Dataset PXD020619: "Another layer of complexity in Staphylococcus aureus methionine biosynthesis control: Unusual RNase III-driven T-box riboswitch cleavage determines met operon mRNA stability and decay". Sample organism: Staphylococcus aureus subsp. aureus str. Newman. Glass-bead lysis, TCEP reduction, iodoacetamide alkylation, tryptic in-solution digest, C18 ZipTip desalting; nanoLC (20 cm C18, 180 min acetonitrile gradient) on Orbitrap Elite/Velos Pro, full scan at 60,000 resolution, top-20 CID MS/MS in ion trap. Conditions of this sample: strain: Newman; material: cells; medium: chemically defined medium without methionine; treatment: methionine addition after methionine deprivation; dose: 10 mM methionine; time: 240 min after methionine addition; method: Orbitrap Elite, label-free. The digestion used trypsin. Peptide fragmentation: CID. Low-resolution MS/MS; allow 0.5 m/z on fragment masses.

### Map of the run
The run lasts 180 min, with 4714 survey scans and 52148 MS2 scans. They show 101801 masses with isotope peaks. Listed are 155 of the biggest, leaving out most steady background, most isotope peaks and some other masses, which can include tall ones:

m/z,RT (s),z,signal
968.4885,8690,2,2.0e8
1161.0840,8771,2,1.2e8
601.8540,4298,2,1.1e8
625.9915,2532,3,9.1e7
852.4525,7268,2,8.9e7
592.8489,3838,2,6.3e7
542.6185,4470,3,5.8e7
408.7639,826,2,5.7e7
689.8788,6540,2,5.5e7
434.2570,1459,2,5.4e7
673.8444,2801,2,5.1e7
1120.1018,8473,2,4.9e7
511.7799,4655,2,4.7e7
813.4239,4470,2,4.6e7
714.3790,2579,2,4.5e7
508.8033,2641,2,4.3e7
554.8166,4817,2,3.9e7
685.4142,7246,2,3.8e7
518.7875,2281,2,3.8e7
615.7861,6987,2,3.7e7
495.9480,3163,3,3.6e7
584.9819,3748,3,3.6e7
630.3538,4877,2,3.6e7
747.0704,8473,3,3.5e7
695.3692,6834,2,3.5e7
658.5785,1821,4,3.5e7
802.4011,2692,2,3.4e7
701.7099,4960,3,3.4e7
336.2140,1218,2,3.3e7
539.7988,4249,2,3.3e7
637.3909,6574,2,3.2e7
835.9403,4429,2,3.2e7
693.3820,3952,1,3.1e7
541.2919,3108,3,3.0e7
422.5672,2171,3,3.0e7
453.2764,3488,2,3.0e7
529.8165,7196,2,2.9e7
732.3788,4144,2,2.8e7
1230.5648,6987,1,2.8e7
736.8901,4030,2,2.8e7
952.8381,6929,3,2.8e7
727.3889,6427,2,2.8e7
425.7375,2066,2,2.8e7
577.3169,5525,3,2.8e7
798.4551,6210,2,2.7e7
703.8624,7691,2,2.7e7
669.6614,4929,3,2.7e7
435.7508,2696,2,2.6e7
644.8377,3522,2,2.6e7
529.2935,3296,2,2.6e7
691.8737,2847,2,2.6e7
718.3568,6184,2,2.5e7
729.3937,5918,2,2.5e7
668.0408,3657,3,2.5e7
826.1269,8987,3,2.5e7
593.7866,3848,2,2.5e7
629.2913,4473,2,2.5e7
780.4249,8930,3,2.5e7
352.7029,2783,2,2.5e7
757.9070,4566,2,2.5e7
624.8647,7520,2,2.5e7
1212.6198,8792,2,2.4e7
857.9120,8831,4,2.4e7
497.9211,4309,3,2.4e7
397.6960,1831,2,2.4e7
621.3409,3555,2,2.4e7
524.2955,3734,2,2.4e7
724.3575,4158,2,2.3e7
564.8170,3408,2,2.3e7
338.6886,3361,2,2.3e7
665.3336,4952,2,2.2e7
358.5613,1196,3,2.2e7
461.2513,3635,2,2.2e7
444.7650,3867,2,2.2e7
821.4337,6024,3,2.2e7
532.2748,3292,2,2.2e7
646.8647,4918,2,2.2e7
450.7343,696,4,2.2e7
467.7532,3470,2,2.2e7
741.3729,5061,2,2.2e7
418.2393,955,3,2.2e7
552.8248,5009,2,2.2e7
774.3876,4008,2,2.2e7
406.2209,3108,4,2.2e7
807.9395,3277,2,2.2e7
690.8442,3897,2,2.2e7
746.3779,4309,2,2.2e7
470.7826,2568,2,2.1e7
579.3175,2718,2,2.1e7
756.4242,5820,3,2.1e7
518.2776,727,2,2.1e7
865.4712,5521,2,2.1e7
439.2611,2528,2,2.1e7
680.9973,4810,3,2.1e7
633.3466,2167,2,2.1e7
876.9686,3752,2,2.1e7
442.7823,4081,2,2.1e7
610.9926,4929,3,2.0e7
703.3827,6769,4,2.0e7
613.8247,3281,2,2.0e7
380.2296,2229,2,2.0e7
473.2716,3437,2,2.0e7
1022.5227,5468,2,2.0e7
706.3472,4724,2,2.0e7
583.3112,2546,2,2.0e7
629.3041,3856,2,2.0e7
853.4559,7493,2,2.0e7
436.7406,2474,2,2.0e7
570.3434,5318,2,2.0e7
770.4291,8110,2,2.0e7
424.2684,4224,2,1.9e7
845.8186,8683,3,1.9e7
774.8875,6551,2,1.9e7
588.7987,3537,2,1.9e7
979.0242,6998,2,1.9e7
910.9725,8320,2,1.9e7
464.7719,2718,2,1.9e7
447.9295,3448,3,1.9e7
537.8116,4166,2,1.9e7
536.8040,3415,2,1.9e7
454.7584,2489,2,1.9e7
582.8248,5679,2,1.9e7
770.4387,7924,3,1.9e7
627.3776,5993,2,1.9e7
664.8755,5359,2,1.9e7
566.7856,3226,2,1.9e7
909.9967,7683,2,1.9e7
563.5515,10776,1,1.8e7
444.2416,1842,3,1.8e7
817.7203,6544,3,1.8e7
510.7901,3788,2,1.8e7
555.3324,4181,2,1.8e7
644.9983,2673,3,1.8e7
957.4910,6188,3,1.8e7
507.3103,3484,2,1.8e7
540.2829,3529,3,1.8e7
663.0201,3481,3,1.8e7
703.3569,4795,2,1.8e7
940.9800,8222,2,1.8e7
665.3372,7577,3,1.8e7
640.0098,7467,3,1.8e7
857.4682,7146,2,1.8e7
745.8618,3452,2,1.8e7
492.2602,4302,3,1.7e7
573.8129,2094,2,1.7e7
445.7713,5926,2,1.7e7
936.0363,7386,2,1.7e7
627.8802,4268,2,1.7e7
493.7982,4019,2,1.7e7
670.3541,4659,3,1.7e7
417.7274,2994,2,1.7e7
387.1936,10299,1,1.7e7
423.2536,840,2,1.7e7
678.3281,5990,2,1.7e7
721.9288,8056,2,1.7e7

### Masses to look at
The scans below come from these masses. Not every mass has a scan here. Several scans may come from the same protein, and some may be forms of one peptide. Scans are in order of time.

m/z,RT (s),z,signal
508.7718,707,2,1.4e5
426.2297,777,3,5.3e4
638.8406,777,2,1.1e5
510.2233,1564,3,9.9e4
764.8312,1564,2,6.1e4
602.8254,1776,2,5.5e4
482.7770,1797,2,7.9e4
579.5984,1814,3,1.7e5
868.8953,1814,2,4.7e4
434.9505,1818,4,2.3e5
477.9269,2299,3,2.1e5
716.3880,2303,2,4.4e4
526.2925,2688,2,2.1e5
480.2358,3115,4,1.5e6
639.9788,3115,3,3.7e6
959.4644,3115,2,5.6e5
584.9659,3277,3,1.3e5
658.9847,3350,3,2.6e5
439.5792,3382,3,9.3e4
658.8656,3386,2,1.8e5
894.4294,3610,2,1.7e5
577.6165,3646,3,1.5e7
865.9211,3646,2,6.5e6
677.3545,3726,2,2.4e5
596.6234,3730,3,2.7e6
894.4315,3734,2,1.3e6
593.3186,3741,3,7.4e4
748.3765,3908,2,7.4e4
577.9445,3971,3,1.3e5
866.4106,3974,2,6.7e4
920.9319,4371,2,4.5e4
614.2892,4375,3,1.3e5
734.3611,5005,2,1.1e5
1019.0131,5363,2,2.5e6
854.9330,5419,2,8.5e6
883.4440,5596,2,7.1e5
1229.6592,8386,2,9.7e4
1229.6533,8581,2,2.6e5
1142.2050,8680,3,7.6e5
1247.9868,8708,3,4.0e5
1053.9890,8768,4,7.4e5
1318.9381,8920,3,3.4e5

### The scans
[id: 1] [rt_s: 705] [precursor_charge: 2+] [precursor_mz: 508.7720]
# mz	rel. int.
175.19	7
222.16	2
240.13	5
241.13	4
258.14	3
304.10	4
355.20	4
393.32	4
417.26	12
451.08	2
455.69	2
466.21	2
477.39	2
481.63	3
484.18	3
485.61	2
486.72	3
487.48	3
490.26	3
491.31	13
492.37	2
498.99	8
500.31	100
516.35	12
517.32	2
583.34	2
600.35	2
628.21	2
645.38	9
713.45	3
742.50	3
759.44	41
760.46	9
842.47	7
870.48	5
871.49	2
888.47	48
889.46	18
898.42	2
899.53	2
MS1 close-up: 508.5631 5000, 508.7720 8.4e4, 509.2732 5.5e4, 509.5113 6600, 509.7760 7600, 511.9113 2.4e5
Fragment assignments: y1+ 175.19; b2-H2O+ 240.13; b2+ 258.14; y2+ 304.10; b3-NH3+ 355.20; y3+ 417.26; b4-NH3+ 484.18; y4+ 516.35; y4+ iso1 517.32; b5-NH3+ 583.34; b5+ 600.35; y5+ 645.38; b6+ 713.45; y6-NH3+ 742.50; y6+ 759.44; y6+ iso1 760.46; b7+ 842.47; y7-H2O+ 870.48; y7+ 888.47; y7+ iso1 889.46
Match: KENEVIER, confident, 99%

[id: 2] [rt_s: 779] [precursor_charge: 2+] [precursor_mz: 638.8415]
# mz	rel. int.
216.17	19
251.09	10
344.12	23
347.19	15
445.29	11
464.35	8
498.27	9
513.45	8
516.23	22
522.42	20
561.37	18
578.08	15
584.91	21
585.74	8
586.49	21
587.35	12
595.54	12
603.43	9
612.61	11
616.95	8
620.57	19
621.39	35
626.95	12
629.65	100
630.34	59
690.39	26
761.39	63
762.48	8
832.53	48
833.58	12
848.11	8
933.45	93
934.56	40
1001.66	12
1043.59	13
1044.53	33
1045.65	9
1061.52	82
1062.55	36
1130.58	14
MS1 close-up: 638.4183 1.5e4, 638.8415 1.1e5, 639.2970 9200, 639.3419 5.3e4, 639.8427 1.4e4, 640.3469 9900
Fragment assignments: b2+ 216.17; b3+ 344.12; y3+ 347.19; b4+ 445.29; b5-H2O+ 498.27; b5+ 516.23; y10-H2O++ 522.42; y5+ 561.37; y11-H2O++ 586.49; y11++ 595.54; parent-H2O++ 629.65; y6+ 690.39; y7+ 761.39; y7+ iso1 762.48; y8+ 832.53; y8+ iso1 833.58; y9+ 933.45; y9+ iso1 934.56; b10+ 1001.66; y10-H2O+ 1043.59; y10-NH3+ 1044.53; y10-NH3+ iso1 1045.65; y10+ 1061.52; y10+ iso1 1062.55; b11+ 1130.58
Match: SKQTAAETLAQ(+0.98)K, confident, 99%

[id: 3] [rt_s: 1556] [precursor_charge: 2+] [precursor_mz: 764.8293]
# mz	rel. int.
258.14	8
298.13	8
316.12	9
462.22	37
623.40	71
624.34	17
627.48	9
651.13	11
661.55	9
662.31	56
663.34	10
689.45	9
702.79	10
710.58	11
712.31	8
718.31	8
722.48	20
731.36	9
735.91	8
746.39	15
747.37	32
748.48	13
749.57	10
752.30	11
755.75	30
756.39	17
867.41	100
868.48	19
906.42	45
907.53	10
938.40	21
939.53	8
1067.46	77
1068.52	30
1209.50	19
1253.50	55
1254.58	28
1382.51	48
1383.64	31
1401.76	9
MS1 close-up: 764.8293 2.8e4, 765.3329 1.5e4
Fragment assignments: y2-H2O+ 258.14; y3+ 462.22; b5+ 623.40; b5+ iso1 624.34; b10++ 627.48; y5+ 662.31; y5+ iso1 663.34; b6+ 752.30; parent-H2O++ 755.75; b7+ 867.41; b7+ iso1 868.48; y7+ 906.42; y7+ iso1 907.53; b8+ 938.40; b8+ iso1 939.53; b9+ 1067.46; b9+ iso1 1068.52; y10+ 1209.50; b10+ 1253.50; b10+ iso1 1254.58; b11+ 1382.51; b11+ iso1 1383.64
Match: YRTSDEDAEWEK, confident, 99%

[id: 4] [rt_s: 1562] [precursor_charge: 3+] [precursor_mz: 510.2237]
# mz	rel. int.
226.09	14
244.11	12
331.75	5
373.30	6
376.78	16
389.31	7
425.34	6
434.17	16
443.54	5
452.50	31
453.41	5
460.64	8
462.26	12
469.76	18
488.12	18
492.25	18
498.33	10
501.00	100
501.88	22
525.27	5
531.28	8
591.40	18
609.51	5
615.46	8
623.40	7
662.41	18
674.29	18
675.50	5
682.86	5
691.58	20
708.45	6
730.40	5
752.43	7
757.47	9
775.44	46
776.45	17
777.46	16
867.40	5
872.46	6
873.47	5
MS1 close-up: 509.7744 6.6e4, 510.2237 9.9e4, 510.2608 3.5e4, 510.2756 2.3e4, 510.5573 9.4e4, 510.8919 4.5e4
Same neutral mass as scan 3, at another charge and at about the same time. Recurring here: that scan's b5+, b6+, b7+, y3+ and y5+.
Fragment assignments: y5++ 331.75; b6++ 376.78; y6++ 389.31; b7-H2O++ 425.34; b7++ 434.17; y3+ 462.26; b8++ 469.76; b9-H2O++ 525.27; y4+ 591.40; b5+ 623.40; y5+ 662.41; b6+ 752.43; b7+ 867.40
Match: YRTSDEDAEWEK, confident, 99%

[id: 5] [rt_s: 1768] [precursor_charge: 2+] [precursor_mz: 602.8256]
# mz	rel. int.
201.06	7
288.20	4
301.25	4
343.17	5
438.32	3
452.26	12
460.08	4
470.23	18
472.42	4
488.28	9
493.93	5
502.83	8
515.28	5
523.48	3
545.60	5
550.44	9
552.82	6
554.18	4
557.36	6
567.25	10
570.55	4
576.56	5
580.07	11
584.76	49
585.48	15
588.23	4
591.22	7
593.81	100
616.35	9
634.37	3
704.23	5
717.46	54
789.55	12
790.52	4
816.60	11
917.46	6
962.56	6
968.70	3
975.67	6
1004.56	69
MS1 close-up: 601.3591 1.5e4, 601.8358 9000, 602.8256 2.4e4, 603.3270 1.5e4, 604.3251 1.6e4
Fragment assignments: b2+ 201.06; b3+ 288.20; y3+ 301.25; b5-H2O+ 470.23; b5+ 488.28; y10++ 502.83; y5+ 515.28; parent-H2O++ 593.81; y6+ 616.35; y7+ 717.46; b8+ 789.55; b8+ iso1 790.52; y8+ 816.60; y9+ 917.46; y10+ 1004.56
Match: TVSTVTTVDGPK, confident, 99%

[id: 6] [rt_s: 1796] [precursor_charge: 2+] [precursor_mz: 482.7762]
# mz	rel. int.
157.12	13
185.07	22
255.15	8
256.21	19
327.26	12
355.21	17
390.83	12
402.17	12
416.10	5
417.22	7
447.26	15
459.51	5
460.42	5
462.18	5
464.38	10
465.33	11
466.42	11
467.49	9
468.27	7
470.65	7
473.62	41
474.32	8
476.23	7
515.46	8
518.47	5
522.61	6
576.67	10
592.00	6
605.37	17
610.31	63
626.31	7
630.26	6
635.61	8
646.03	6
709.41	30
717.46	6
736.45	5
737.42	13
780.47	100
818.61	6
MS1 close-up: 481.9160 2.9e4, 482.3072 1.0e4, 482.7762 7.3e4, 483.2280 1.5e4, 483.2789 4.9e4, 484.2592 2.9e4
Fragment assignments: a2+ 157.12; b2+ 185.07; b3+ 256.21; a4+ 327.26; b4+ 355.21; y7++ 390.83; y4+ 447.26; parent-H2O++ 473.62; y5+ 610.31; y6+ 709.41; b7+ 717.46; y7+ 780.47
Match: ALAVYQATK, confident, 99%

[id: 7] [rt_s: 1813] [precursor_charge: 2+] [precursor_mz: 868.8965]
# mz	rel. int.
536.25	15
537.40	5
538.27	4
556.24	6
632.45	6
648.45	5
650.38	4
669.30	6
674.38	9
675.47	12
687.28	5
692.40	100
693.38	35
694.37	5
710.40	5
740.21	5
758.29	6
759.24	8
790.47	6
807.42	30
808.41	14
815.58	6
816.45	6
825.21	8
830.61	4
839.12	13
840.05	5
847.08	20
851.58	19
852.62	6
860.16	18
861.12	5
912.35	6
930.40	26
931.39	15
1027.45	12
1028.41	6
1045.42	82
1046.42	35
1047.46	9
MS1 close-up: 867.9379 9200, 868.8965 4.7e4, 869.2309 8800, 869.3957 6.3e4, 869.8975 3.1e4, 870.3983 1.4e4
Fragment assignments: b5+ 556.24; b6-H2O+ 669.30; y5-H2O+ 674.38; y5-NH3+ 675.47; b6+ 687.28; y5+ 692.40; y5+ iso1 693.38; y12++ 710.40; b7+ 758.29; y6-NH3+ 790.47; y6+ 807.42; y6+ iso1 808.41; parent-H2O++ 860.16; b9-H2O+ 912.35; b9+ 930.40; b9+ iso1 931.39; b10-H2O+ 1027.45; b10-H2O+ iso1 1028.41; b10+ 1045.42; b10+ iso1 1046.42
Match: YGPHTMAGDDPTRYR, confident, 99%

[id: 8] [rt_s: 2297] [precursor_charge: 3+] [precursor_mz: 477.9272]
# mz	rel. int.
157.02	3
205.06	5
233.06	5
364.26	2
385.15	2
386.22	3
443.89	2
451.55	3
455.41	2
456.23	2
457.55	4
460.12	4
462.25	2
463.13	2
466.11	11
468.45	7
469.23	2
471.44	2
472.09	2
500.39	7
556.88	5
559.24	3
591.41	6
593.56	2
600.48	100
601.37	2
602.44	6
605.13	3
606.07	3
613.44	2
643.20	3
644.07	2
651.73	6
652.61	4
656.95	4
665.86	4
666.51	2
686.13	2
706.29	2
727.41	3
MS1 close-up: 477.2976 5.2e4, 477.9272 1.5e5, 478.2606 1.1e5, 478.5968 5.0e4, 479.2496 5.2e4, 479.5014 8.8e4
Fragment assignments: a2+ 205.06; b2+ 233.06; y8++ 500.39; y9++ 556.88; y10++ 600.48; y11++ 665.86
Match: TMSLIDKPYHVK, confident, 99%

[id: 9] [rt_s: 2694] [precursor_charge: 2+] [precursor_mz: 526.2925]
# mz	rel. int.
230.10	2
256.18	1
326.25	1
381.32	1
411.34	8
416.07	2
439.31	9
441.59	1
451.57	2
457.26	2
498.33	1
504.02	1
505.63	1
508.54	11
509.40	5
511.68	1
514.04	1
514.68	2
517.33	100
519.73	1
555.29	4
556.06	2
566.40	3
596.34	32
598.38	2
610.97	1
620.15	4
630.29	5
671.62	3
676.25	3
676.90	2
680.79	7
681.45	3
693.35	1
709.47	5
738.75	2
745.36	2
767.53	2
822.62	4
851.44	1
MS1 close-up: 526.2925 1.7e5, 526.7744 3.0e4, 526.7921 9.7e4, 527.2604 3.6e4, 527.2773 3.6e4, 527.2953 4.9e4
Fragment assignments: b4-NH3+ 439.31; parent-H2O++ 517.33; y5+ 596.34; b6+ 671.62; y6+ 709.47; y7+ 822.62
Match: QTLISQSFK, confident, 99%

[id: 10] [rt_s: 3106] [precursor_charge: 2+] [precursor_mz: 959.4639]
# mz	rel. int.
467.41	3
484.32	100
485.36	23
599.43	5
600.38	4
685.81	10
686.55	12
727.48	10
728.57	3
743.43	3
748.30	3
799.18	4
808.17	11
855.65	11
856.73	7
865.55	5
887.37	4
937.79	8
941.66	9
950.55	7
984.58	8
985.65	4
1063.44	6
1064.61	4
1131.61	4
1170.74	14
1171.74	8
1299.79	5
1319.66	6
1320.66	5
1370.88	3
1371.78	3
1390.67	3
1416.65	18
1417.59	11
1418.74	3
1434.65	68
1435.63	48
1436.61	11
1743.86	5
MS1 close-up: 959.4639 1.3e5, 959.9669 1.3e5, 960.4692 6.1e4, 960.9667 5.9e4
Fragment assignments: y4-NH3+ 467.41; y4+ 484.32; y4+ iso1 485.36; y5+ 599.43; y11++ 685.81; y6+ 727.48; y6+ iso1 728.57; y12++ 743.43; b7+ 748.30; y13++ 808.17; y7+ 855.65; y7+ iso1 856.73; y14++ 865.55; parent-H2O++ 950.55; y8+ 984.58; y8+ iso1 985.65; b9+ 1063.44; b9+ iso1 1064.61; y9+ 1170.74; y9+ iso1 1171.74; y10+ 1299.79; b11+ 1319.66; b11+ iso1 1320.66; y11+ 1370.88; y11+ iso1 1371.78; b12-H2O+ 1416.65; b12+ 1434.65; b12+ iso1 1435.63; b15+ 1743.86
Match: TSDEDAEWEKKDPLVR, confident, 99%

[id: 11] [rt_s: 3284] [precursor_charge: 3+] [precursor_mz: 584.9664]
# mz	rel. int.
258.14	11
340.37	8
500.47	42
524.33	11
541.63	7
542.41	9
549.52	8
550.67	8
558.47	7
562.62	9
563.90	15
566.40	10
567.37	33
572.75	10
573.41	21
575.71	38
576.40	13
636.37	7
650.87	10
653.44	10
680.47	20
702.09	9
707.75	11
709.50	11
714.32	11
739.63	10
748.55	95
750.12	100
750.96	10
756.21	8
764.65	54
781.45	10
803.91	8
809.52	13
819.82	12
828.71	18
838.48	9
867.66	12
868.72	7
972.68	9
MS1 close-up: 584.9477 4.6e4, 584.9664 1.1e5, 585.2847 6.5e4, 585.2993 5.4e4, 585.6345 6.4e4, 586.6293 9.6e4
Fragment assignments: y2-H2O+ 258.14; b3+ 340.37; b5+ 524.33; y4+ 567.37; b6-NH3+ 636.37; y10++ 650.87; b6+ 653.44; y5+ 680.47; y11++ 707.75; b12++ 739.63; y12++ 764.65; b7+ 781.45; b13++ 803.91; y6+ 809.52; y13++ 828.71; y7+ 972.68
Match: PQNLAEQYEIYKEK, confident, 99%

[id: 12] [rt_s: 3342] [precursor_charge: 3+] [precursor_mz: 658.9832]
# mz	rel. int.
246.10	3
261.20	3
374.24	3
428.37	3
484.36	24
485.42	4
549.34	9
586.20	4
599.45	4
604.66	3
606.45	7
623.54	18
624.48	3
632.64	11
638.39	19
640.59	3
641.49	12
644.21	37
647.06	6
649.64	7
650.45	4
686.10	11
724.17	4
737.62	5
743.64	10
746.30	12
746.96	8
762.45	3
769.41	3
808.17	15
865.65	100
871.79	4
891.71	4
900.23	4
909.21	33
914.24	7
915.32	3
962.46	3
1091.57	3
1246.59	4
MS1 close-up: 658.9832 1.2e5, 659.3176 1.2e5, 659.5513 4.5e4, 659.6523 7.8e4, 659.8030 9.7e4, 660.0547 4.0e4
Relative to scan 10, the neutral mass is about 57.01 Da heavier. Shared peaks include scan 10's y4+, y5+, y11++, y12++, y13++ and y14++.
Fragment assignments: b2+ 246.10; y4+ 484.36; y4+ iso1 485.42; y5+ 599.45; y15+++ 606.45; y10-H2O++ 641.49; y11++ 686.10; y12++ 743.64; b12++ 746.30; y13++ 808.17; y14++ 865.65; y15++ 909.21
Match: (+57.02)-TSDEDAEWEKKDPLVR, leaning, 75%

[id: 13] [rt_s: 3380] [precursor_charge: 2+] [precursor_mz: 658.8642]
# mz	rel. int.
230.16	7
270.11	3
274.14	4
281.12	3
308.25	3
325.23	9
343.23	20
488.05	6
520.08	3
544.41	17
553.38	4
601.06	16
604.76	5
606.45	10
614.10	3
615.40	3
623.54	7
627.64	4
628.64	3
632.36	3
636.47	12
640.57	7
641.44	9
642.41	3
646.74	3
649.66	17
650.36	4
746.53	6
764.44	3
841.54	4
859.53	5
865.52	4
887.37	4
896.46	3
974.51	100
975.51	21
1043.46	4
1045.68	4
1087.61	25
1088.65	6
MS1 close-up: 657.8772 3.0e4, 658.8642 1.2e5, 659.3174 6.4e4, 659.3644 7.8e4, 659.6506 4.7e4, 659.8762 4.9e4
Fragment assignments: b2+ 230.16; y2+ 274.14; b3-H2O+ 325.23; b3+ 343.23; y9++ 544.41; b5+ 553.38; b6-H2O+ 636.47; parent-H2O++ 649.66; y6+ 764.44; y7-H2O+ 859.53; b8-H2O+ 896.46; y8+ 974.51; y8+ iso1 975.51; b9+ 1043.46; y9+ 1087.61; y9+ iso1 1088.65
Match: TKLPLTMEEVR, fairly confident, 90%

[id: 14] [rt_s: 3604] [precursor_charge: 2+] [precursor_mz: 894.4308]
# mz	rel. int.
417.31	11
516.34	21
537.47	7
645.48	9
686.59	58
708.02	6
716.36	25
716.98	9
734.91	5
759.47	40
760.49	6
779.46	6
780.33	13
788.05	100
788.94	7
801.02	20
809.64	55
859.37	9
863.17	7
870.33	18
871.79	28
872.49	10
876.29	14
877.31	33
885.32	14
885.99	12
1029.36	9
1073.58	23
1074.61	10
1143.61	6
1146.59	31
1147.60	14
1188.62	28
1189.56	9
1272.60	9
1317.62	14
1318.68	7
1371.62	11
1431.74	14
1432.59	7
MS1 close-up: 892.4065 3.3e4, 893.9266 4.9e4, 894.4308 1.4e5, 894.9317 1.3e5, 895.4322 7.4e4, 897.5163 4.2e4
Compared with scan 1, the neutral mass is about 771.32 Da heavier. Shared peaks include scan 1's y3+, y4+, y5+ and y6+. Moved by the same mass: that scan's b2+ to 1029.36 (b8+ here), b5+ to 1371.62 (b11+ here).
Fragment assignments: y3+ 417.31; y4+ 516.34; y8++ 537.47; y5+ 645.48; b11++ 686.59; y11++ 716.36; y6+ 759.47; y6+ iso1 760.49; y12++ 809.64; a7+ 872.49; parent-H2O++ 885.32; b8+ 1029.36; y8+ 1073.58; y8+ iso1 1074.61; b9+ 1143.61; y9+ 1188.62; y9+ iso1 1189.56; b10+ 1272.60; y10+ 1317.62; y10+ iso1 1318.68; b11+ 1371.62; y11+ 1431.74; y11+ iso1 1432.59
Match: GLWNEDK(+57.02)ENEVIER, tentative, 60%; alternatively GLWNEDKE(+57.02)NEVIER, doubtful, 15%
These differ only in where the modification sits.

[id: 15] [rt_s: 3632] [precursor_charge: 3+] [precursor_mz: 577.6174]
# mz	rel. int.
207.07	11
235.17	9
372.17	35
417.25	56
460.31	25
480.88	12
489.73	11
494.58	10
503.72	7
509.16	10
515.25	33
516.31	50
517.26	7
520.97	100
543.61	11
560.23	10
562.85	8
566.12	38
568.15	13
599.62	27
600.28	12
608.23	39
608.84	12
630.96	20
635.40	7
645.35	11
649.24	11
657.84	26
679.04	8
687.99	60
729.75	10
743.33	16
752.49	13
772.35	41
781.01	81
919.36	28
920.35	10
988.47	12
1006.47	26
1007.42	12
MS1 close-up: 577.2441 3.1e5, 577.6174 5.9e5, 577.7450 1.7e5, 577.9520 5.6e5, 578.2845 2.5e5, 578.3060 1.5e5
Compared with scan 1, this peptide measures about 714.30 Da heavier. The peaks in common include scan 1's y3+, y4+ and y5+.
Fragment assignments: y3+ 417.25; y8++ 509.16; y4+ 516.31; y4+ iso1 517.26; y12+++ 520.97; b9++ 543.61; y9++ 566.12; b5+ 600.28; b10++ 608.23; y10++ 630.96; y5+ 645.35; b11++ 657.84; y11-H2O++ 679.04; y11++ 687.99; y12++ 781.01
Match: GLWNEDKENEVIER, confident, 99%

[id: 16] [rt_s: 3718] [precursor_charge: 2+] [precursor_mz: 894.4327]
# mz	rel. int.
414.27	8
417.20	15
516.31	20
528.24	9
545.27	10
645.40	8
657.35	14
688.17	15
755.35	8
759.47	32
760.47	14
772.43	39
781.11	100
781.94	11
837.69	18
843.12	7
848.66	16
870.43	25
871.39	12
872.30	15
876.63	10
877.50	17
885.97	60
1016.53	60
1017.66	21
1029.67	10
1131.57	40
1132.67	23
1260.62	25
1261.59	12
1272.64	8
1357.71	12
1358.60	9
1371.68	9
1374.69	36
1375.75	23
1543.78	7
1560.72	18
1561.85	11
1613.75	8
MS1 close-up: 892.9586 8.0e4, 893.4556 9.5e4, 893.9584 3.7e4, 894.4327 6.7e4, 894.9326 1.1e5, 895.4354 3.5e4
Relative to scan 15, the neutral mass is about 57.02 Da heavier. Shared peaks include scan 15's y3+, y4+, y5+, y11++ and y12++. Moved by the same mass: scan 15's b5+ to 657.35.
Fragment assignments: b3+ 414.27; y3+ 417.20; y4+ 516.31; b4+ 528.24; y5+ 645.40; b5+ 657.35; y11++ 688.17; b6-NH3+ 755.35; y6+ 759.47; y6+ iso1 760.47; b6+ 772.43; y12++ 781.11; y13++ 837.69; y7-H2O+ 870.43; y8+ 1016.53; y8+ iso1 1017.66; y9+ 1131.57; y9+ iso1 1132.67; y10+ 1260.62; y10+ iso1 1261.59; b10+ 1272.64; y11-NH3+ 1357.71; y11-NH3+ iso1 1358.60; b11+ 1371.68; y11+ 1374.69; y11+ iso1 1375.75; y12-NH3+ 1543.78; y12+ 1560.72; y12+ iso1 1561.85; b13+ 1613.75
Match: (+57.02)-GLWNEDKENEVIER, fairly confident, 90%

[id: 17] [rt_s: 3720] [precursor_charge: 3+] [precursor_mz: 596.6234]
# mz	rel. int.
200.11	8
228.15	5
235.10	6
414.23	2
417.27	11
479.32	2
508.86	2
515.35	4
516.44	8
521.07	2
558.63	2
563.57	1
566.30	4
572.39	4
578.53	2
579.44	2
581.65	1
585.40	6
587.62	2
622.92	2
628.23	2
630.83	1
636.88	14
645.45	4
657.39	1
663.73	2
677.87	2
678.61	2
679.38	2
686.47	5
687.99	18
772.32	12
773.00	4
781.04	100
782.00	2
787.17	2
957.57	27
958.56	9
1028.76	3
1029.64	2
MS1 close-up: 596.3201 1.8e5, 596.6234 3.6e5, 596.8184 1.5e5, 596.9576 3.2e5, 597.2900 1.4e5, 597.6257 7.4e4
The same neutral mass as scan 16, in a different charge state and at about the same time. Recurring here: scan 16's b3+, b5+, b6+, y3+, y4+, y5+, y11++ and y12++.
Fragment assignments: a2+ 200.11; b2+ 228.15; b3+ 414.23; y3+ 417.27; y4+ 516.44; y9++ 566.30; b9++ 572.39; b10++ 636.88; y5+ 645.45; b5+ 657.39; b11++ 686.47; y11++ 687.99; b6+ 772.32; y12++ 781.04
Match: (+57.02)-GLWNEDKENEVIER, leaning, 70%

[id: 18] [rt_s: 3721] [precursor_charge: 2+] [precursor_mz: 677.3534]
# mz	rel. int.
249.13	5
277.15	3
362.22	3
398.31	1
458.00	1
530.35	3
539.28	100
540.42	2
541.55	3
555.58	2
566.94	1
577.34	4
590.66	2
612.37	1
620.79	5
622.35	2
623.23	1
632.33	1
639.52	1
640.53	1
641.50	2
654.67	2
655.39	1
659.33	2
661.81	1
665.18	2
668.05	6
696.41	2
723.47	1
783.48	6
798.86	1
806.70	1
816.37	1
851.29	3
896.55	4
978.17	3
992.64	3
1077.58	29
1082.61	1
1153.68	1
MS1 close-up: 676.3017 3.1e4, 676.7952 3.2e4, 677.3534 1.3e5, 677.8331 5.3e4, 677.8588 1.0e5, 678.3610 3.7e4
Fragment assignments: a2+ 249.13; b2+ 277.15; y3+ 362.22; y9-H2O++ 530.35; y9++ 539.28; y10++ 620.79; b8+ 992.64; y9+ 1077.58
Match: IYPEQTFISQK, confident, 99%

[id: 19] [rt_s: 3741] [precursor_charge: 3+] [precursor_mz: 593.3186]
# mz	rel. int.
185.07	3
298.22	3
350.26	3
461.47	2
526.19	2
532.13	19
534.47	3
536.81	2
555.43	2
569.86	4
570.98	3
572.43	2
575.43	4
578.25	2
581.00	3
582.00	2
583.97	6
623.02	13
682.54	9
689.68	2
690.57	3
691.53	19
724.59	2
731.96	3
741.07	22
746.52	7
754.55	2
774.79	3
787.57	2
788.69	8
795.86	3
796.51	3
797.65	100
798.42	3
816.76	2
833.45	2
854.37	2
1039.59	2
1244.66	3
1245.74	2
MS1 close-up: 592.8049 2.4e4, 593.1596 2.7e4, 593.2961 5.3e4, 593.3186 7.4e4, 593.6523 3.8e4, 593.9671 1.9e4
Fragment assignments: b2+ 185.07; b3+ 298.22; y13+++ 532.13; b5+ 534.47; y5+ 555.43; y14+++ 569.86; y10++ 623.02; y11-H2O++ 682.54; y11++ 691.53; y12++ 741.07; y13++ 797.65; b14++ 816.76; y7+ 833.45; y14++ 854.37; y10+ 1244.66; y10+ iso1 1245.74
Match: AILVHPWQYDHTIGK, confident, 99%

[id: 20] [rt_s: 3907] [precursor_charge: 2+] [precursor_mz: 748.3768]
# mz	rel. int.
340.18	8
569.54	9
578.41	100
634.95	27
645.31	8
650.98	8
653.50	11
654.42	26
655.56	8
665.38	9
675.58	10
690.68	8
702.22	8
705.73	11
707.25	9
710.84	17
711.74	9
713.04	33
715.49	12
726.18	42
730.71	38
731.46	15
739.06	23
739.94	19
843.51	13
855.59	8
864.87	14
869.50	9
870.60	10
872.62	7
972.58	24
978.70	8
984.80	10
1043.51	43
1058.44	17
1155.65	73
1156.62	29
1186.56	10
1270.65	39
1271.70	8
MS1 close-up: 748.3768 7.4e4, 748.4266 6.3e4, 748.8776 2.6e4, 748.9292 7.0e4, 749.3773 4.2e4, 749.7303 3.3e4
Against scan 11, this peptide measures about 257.14 Da lighter. Recurring here: scan 11's b3+ and b6+. Moved by the same mass: that scan's y7+ to 715.49 (y5+ here).
Fragment assignments: b3+ 340.18; b6+ 653.50; y5+ 715.49; y6+ 843.51; y7+ 972.58; y8+ 1043.51; b10+ 1186.56; y10+ 1270.65; y10+ iso1 1271.70
Match: PQNLAEQYEIYK, confident, 99%

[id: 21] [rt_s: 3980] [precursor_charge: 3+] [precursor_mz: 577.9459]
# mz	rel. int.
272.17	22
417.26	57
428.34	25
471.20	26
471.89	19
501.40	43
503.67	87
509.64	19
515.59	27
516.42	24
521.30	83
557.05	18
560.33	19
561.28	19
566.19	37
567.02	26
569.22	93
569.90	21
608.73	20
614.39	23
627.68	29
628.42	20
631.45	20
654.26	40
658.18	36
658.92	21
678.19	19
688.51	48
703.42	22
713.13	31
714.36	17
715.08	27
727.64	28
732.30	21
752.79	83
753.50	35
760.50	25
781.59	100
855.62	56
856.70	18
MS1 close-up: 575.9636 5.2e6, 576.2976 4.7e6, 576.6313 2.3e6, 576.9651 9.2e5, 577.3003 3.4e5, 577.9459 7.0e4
Relative to scan 15, the neutral mass is about 0.99 Da heavier. Shared peaks include that scan's b11++, y3+, y8++, y10++ and y12+++.
Fragment assignments: y3+ 417.26; b4+ 471.20; y8++ 509.64; y12+++ 521.30; b10++ 608.73; y5-NH3+ 628.42; y10++ 631.45; b11++ 658.18; y11++ 688.51; b12++ 715.08; y6+ 760.50; y12++ 781.59
Match: GLWNEDKEN(+0.98)EVIER, fairly confident, 95%

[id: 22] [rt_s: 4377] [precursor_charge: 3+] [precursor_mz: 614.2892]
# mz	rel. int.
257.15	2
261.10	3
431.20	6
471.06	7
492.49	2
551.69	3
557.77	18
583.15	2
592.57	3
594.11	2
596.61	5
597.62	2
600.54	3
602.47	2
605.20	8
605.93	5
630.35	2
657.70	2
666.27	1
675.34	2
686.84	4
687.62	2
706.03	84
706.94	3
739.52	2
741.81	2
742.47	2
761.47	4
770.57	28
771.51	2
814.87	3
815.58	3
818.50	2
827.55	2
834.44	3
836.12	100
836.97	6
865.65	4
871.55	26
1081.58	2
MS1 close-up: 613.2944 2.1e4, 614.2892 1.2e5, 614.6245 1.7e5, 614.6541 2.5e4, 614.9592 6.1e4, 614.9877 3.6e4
Fragment assignments: y12+++ 471.06; y14+++ 557.77; b11++ 605.20; b6+ 675.34; y12++ 706.03; y13-H2O++ 761.47; y13++ 770.57; y14++ 836.12; y15++ 871.55
Match: VAMEPFGEYANVDKDR, fairly confident, 90%

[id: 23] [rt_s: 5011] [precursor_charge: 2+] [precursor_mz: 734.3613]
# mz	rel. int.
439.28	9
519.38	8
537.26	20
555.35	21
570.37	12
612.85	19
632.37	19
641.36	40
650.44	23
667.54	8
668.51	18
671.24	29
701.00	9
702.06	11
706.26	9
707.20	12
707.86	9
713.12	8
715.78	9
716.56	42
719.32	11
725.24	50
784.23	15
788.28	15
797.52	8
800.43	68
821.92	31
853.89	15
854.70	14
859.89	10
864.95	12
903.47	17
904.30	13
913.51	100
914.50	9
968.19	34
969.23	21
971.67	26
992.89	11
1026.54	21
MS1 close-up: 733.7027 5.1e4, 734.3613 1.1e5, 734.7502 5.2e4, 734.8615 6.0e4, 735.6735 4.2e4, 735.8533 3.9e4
Fragment assignments: y3+ 439.28; b6-H2O+ 537.26; b6+ 555.35; y4+ 570.37; y10++ 612.85; y11++ 641.36; b7-H2O+ 650.44; b7+ 668.51; y5+ 671.24; parent-H2O++ 725.24; b8+ 797.52; y6+ 800.43; y7+ 913.51; y7+ iso1 914.50; y8+ 1026.54
Match: GEGPTLIETMTYR, confident, 99%

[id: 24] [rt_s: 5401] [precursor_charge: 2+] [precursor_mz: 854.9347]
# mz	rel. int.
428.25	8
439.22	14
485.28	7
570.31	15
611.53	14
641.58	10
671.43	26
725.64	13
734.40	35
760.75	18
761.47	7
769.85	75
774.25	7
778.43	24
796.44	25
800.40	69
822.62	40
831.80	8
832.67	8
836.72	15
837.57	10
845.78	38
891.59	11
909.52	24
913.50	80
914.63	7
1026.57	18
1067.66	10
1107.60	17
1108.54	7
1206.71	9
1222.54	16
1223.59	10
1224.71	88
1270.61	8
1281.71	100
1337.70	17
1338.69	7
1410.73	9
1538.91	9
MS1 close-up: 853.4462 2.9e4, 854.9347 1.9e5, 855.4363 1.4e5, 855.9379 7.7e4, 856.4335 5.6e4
Relative to scan 23, this peptide measures about 241.15 Da heavier. Shared peaks include scan 23's y3+, y4+, y5+, y6+, y7+, y8+ and y11++. Shifted by that mass: that scan's b6+ to 796.44 (b9+ here), b7+ to 909.52 (b10+ here).
Fragment assignments: b5+ 428.25; y3+ 439.22; b6+ 485.28; y4+ 570.31; y11++ 641.58; y5+ 671.43; y13-H2O++ 725.64; y13++ 734.40; y14++ 769.85; b9-H2O+ 778.43; b9+ 796.44; y6+ 800.40; parent-H2O++ 845.78; b10-H2O+ 891.59; b10+ 909.52; y7+ 913.50; y7+ iso1 914.63; y8+ 1026.57; y10-H2O+ 1206.71; y10+ 1224.71; b13+ 1270.61; y11+ 1281.71; y12+ 1410.73; y14+ 1538.91
Match: AVAGEGPTLIETMTYR, confident, 99%

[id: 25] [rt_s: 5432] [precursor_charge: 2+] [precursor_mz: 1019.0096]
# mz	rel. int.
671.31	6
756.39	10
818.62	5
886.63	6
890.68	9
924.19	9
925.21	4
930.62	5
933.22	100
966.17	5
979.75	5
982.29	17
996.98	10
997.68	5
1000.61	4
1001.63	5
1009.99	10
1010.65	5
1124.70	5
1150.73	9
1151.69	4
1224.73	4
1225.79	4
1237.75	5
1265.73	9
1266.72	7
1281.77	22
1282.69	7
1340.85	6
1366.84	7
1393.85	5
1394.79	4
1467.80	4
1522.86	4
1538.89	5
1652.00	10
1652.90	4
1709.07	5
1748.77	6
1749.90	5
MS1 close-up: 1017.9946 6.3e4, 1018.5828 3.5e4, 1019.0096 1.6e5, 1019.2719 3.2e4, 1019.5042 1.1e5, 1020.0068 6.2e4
Relative to scan 24, this peptide measures about 328.15 Da heavier. Shared peaks include that scan's y5+, y10+, y11+ and y14+. Moved by the same mass: that scan's b5+ to 756.39 (b7+ here), b9+ to 1124.70 (b11+ here), b10+ to 1237.75 (b12+ here).
Fragment assignments: y5+ 671.31; b7+ 756.39; y17-H2O++ 924.19; y17++ 933.22; parent-H2O++ 1009.99; b11+ 1124.70; y10+ 1224.73; y10+ iso1 1225.79; b12+ 1237.75; y11+ 1281.77; y11+ iso1 1282.69; b13+ 1366.84; y12-NH3+ 1393.85; y12-NH3+ iso1 1394.79; y14+ 1538.89; y16+ 1709.07
Match: (+57.02)-DRAVAGEGPTLIETMTYR, leaning, 75%; alternatively D(+57.02)RAVAGEGPTLIETMTYR, doubtful, 10%
These differ only in where the modification sits.

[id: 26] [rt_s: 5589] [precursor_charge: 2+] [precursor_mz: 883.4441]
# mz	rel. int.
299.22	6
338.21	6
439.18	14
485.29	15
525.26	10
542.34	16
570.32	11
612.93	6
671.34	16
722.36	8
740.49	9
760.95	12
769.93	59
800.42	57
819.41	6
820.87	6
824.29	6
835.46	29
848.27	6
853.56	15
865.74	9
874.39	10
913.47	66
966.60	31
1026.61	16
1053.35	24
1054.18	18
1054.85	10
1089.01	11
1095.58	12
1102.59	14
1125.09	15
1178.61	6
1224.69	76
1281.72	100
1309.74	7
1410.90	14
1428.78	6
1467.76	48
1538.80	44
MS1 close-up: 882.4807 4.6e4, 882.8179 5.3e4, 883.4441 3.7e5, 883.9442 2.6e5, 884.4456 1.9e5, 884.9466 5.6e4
Compared with scan 24, the neutral mass is about 57.02 Da heavier. Shared peaks include that scan's y5+, y6+, y7+, y8+, y10+, y11+, y14+ and y14++. Moved by the same mass: that scan's b5+ to 485.29, b6+ to 542.34, b9+ to 853.56, b10+ to 966.60, y12+ to 1467.76 (y13+ here).
Fragment assignments: b3+ 299.22; y3+ 439.18; b5+ 485.29; b6-NH3+ 525.26; b6+ 542.34; y4+ 570.32; y10++ 612.93; y5+ 671.34; b8-H2O+ 722.36; b8+ 740.49; y14-H2O++ 760.95; y14++ 769.93; y6+ 800.42; y15++ 819.41; b9-H2O+ 835.46; b9+ 853.56; parent-H2O++ 874.39; y7+ 913.47; b10+ 966.60; y8+ 1026.61; b11+ 1095.58; b12-H2O+ 1178.61; y10+ 1224.69; y11+ 1281.72; b13-H2O+ 1309.74; y12+ or b14-H2O+ 1410.90; b14+ 1428.78; y13+ 1467.76; y14+ 1538.80
Match: (+57.02)-AVAGEGPTLIETMTYR, leaning, 65%

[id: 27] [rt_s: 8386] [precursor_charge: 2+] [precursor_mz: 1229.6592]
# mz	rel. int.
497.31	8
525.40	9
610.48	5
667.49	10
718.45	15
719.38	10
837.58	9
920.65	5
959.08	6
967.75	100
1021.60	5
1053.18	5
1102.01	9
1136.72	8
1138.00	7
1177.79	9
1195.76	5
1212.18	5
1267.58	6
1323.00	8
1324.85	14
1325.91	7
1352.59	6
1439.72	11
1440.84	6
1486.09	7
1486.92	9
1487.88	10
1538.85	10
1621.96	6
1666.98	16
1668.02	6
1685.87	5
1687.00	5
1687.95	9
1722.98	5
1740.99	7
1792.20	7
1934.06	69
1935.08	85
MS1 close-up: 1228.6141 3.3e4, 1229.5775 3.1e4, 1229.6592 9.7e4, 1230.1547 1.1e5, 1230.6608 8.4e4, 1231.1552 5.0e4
Fragment assignments: no ion series assigned
Match: unknown

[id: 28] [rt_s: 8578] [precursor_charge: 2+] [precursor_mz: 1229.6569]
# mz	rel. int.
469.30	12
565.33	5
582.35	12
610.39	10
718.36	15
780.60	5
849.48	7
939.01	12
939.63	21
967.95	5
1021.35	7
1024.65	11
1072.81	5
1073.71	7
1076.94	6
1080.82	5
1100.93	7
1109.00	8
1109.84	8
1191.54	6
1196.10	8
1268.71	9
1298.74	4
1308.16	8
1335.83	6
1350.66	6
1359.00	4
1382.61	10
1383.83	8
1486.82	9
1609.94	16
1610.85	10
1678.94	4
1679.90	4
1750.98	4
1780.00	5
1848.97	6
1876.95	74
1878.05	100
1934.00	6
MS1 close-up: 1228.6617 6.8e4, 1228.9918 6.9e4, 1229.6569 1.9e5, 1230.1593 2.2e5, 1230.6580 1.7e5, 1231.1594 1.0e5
Fragment assignments: b5+ 469.30; b6-NH3+ 565.33; b6+ 582.35; y5+ 610.39; b8-H2O+ 718.36; y7+ 780.60; b9+ 849.48; y18++ 939.01; y21++ 1073.71; y22++ 1109.00; b12+ 1191.54; y13+ 1382.61; y15+ 1609.94; y15+ iso1 1610.85; b17+ 1678.94; b17+ iso1 1679.90; y17+ 1780.00; b19+ 1848.97; y18+ 1876.95; y18+ iso1 1878.05
Match: (+57.02)-AIAVGIPGIQVDGMDALAVYQATK, doubtful, 35%

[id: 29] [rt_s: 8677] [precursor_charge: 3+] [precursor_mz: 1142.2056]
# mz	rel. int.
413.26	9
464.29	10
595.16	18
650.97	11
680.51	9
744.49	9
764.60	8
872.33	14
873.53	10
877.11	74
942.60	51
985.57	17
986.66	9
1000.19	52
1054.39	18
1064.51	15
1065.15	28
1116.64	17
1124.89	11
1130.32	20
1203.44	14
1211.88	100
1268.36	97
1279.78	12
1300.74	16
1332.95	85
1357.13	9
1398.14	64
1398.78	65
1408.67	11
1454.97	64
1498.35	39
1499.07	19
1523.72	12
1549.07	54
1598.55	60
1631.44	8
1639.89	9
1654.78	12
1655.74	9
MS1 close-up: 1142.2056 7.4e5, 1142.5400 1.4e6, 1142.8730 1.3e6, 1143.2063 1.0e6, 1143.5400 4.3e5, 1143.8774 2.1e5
Fragment assignments: b4-NH3+ 413.26; y10++ 650.97; y5+ 680.51; b7-NH3+ 744.49; y12++ or y18+++ 764.60; b8-H2O+ 872.33; y14++ 877.11; y15++ 942.60; b9-H2O+ 985.57; b9-H2O+ iso1 986.66; y16++ 1000.19; y17++ 1064.51; b10-H2O+ 1116.64; y19++ 1211.88; y20++ 1268.36; y10+ 1300.74; y21++ 1332.95; y22++ 1398.14; b12-H2O+ 1408.67; y23++ 1454.97; y24++ 1498.35; b13-H2O+ 1523.72; y25++ 1549.07; y26++ 1598.55; b27++ or y27-H2O++ 1639.89; b14-H2O+ 1654.78
Match: QTVTSLMEIMYEDMPQNLAEQYEIYKEK, confident, 99%

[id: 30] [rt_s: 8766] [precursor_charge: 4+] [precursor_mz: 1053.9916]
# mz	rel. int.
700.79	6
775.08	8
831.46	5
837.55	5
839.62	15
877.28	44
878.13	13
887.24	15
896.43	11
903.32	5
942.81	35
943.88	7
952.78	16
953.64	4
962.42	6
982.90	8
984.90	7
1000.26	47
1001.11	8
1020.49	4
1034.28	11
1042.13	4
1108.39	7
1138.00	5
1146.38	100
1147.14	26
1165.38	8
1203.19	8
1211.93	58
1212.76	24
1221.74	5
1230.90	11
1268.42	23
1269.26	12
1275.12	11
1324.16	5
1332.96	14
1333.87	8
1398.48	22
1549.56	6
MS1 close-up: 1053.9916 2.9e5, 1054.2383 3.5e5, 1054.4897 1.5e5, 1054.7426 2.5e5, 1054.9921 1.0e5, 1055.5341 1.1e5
Fragment assignments: b14++ 775.08; b15++ 839.62; y14++ 877.28; b16++ 896.43; y15++ 942.81; y16++ or b9-NH3+ 1000.26; y18++ 1146.38; b20++ 1165.38; y19-H2O++ 1203.19; y19++ 1211.93; b21-H2O++ 1221.74; b21++ 1230.90; y20++ 1268.42; y21-H2O++ 1324.16; y21++ 1332.96; y22++ 1398.48; y25++ 1549.56
Match: EADNTEKQTVTSLMEIMYEDMPQN(+0.98)LAEQYEIYKEK, tentative, 45%; alternatively EADNTEKQTVTSLMEIMYEDMPQNLAEQYEIYKEK at M+1, doubtful, 15%; alternatively EADNTEKQTVTSLMEIMYEDMPQNLAEQ(+0.98)YEIYKEK, doubtful, 15%; alternatively EADNTEKQTVTSLMEIMYEDMPQ(+0.98)NLAEQYEIYKEK, doubtful, 10%
A deamidated peptide is hard to tell from a heavier isotope of the unmodified one.

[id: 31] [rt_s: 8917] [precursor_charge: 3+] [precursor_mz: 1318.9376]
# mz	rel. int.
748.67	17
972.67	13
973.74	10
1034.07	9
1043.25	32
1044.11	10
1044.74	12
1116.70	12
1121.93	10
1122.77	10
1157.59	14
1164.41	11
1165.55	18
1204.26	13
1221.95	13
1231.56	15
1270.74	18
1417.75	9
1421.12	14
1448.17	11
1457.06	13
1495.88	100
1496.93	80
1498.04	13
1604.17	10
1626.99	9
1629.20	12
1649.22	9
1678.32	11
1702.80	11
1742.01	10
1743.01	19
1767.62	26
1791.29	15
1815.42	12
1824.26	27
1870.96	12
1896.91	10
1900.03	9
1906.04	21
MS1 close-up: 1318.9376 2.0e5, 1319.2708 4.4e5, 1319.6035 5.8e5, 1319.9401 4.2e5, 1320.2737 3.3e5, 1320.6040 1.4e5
Fragment assignments: y12++ 748.67; y7+ 972.67; y7+ iso1 973.74; b18-H2O++ 1034.07; b18++ 1043.25; b10+ 1116.70; y19++ 1204.26; y10+ 1270.74; b13+ 1417.75; b25++ 1457.06; y12+ 1495.88; y12+ iso1 1496.93; y13+ 1626.99; y14+ 1742.01; y15+ 1870.96
Match: EADNTEKQTVTSLMEIMYEDMPQNLAEQYEIYK, leaning, 80%; alternatively EADNTEKQTVTSLMDIMYEEMPQNLAEQYEIYK, doubtful, 10%
Different peptides fit this precursor.

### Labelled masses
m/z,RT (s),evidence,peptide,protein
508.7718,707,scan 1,KENEVIER,pdhA
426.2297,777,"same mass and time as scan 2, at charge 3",SKQTAAETLAQ(+0.98)K,pdhA
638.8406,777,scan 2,SKQTAAETLAQ(+0.98)K,pdhA
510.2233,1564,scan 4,YRTSDEDAEWEK,pdhA
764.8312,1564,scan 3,YRTSDEDAEWEK,pdhA
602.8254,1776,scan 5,TVSTVTTVDGPK,Aerobactin biosynthesis IucA/IucC family protein (A0A0H3K9W0)
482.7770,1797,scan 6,ALAVYQATK,pdhA
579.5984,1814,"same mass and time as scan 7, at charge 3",YGPHTMAGDDPTRYR,pdhA
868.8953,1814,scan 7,YGPHTMAGDDPTRYR,pdhA
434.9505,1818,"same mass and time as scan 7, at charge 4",YGPHTMAGDDPTRYR,pdhA
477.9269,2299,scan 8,TMSLIDKPYHVK,Aerobactin biosynthesis IucA/IucC family protein (A0A0H3K9W0)
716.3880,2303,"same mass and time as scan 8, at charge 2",TMSLIDKPYHVK,Aerobactin biosynthesis IucA/IucC family protein (A0A0H3K9W0)
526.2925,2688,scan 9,QTLISQSFK,Aerobactin biosynthesis IucA/IucC family protein (A0A0H3K9W0)
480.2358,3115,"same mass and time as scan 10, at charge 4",TSDEDAEWEKKDPLVR,pdhA
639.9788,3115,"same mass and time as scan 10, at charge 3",TSDEDAEWEKKDPLVR,pdhA
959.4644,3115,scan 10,TSDEDAEWEKKDPLVR,pdhA
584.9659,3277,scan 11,PQNLAEQYEIYKEK,pdhA
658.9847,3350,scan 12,(+57.02)-TSDEDAEWEKKDPLVR (uncertain),"pdhA, if the peptide is right"
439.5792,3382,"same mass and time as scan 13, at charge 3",TKLPLTMEEVR,Aerobactin biosynthesis IucA/IucC family protein (A0A0H3K9W0)
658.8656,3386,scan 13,TKLPLTMEEVR,Aerobactin biosynthesis IucA/IucC family protein (A0A0H3K9W0)
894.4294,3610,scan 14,GLWNEDK(+57.02)ENEVIER (uncertain),"pdhA, if the peptide is right"
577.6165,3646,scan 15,GLWNEDKENEVIER,pdhA
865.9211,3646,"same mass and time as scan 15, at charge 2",GLWNEDKENEVIER,pdhA
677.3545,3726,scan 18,IYPEQTFISQK,Aerobactin biosynthesis IucA/IucC family protein (A0A0H3K9W0)
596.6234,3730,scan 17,(+57.02)-GLWNEDKENEVIER (uncertain),"pdhA, if the peptide is right"
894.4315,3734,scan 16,(+57.02)-GLWNEDKENEVIER,pdhA
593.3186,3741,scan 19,AILVHPWQYDHTIGK,Aerobactin biosynthesis IucA/IucC family protein (A0A0H3K9W0)
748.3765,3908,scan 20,PQNLAEQYEIYK,pdhA
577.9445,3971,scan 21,GLWNEDKEN(+0.98)EVIER,pdhA
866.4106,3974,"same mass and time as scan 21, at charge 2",GLWNEDKEN(+0.98)EVIER,pdhA
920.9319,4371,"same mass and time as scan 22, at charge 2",VAMEPFGEYANVDKDR,Aerobactin biosynthesis IucA/IucC family protein (A0A0H3K9W0)
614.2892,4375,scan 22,VAMEPFGEYANVDKDR,Aerobactin biosynthesis IucA/IucC family protein (A0A0H3K9W0)
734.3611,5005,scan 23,GEGPTLIETMTYR,pdhA
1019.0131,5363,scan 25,(+57.02)-DRAVAGEGPTLIETMTYR (site uncertain),pdhA
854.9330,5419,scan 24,AVAGEGPTLIETMTYR,pdhA
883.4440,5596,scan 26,(+57.02)-AVAGEGPTLIETMTYR (uncertain),"pdhA, if the peptide is right"
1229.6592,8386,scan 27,unassigned,-
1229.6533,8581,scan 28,(+57.02)-AIAVGIPGIQVDGMDALAVYQATK (only a guess),"pdhA, if the peptide is right"
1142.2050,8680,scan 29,QTVTSLMEIMYEDMPQNLAEQYEIYKEK,pdhA
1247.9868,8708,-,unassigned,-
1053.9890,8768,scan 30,EADNTEKQTVTSLMEIMYEDMPQN(+0.98)LAEQYEIYKEK (uncertain),pdhA
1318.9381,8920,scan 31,EADNTEKQTVTSLMEIMYEDMPQNLAEQYEIYK (uncertain),"pdhA, if the peptide is right"

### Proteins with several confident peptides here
- Scans 1, 2, 3, 4, 6, 7, 10, 11, 15, 16, 20, 21, 23, 24, 25, 29 and 30: 14 peptides of Pyruvate dehydrogenase E1 component subunit alpha (pdhA, P60089). These scans cover residues 213-224, 240-248, 252-300, 309-322 and 333-367 of its 370 residues. Scans 12, 14, 17, 26, 28 and 31 may belong here too.
- Scans 5, 8, 9, 13, 18, 19 and 22: 7 peptides of Aerobactin biosynthesis IucA/IucC family protein (NWMN_2080, A0A0H3K9W0). These scans cover residues 26-36, 123-131, 176-186, 248-262, 290-301, 314-325 and 342-357 of its 585 residues.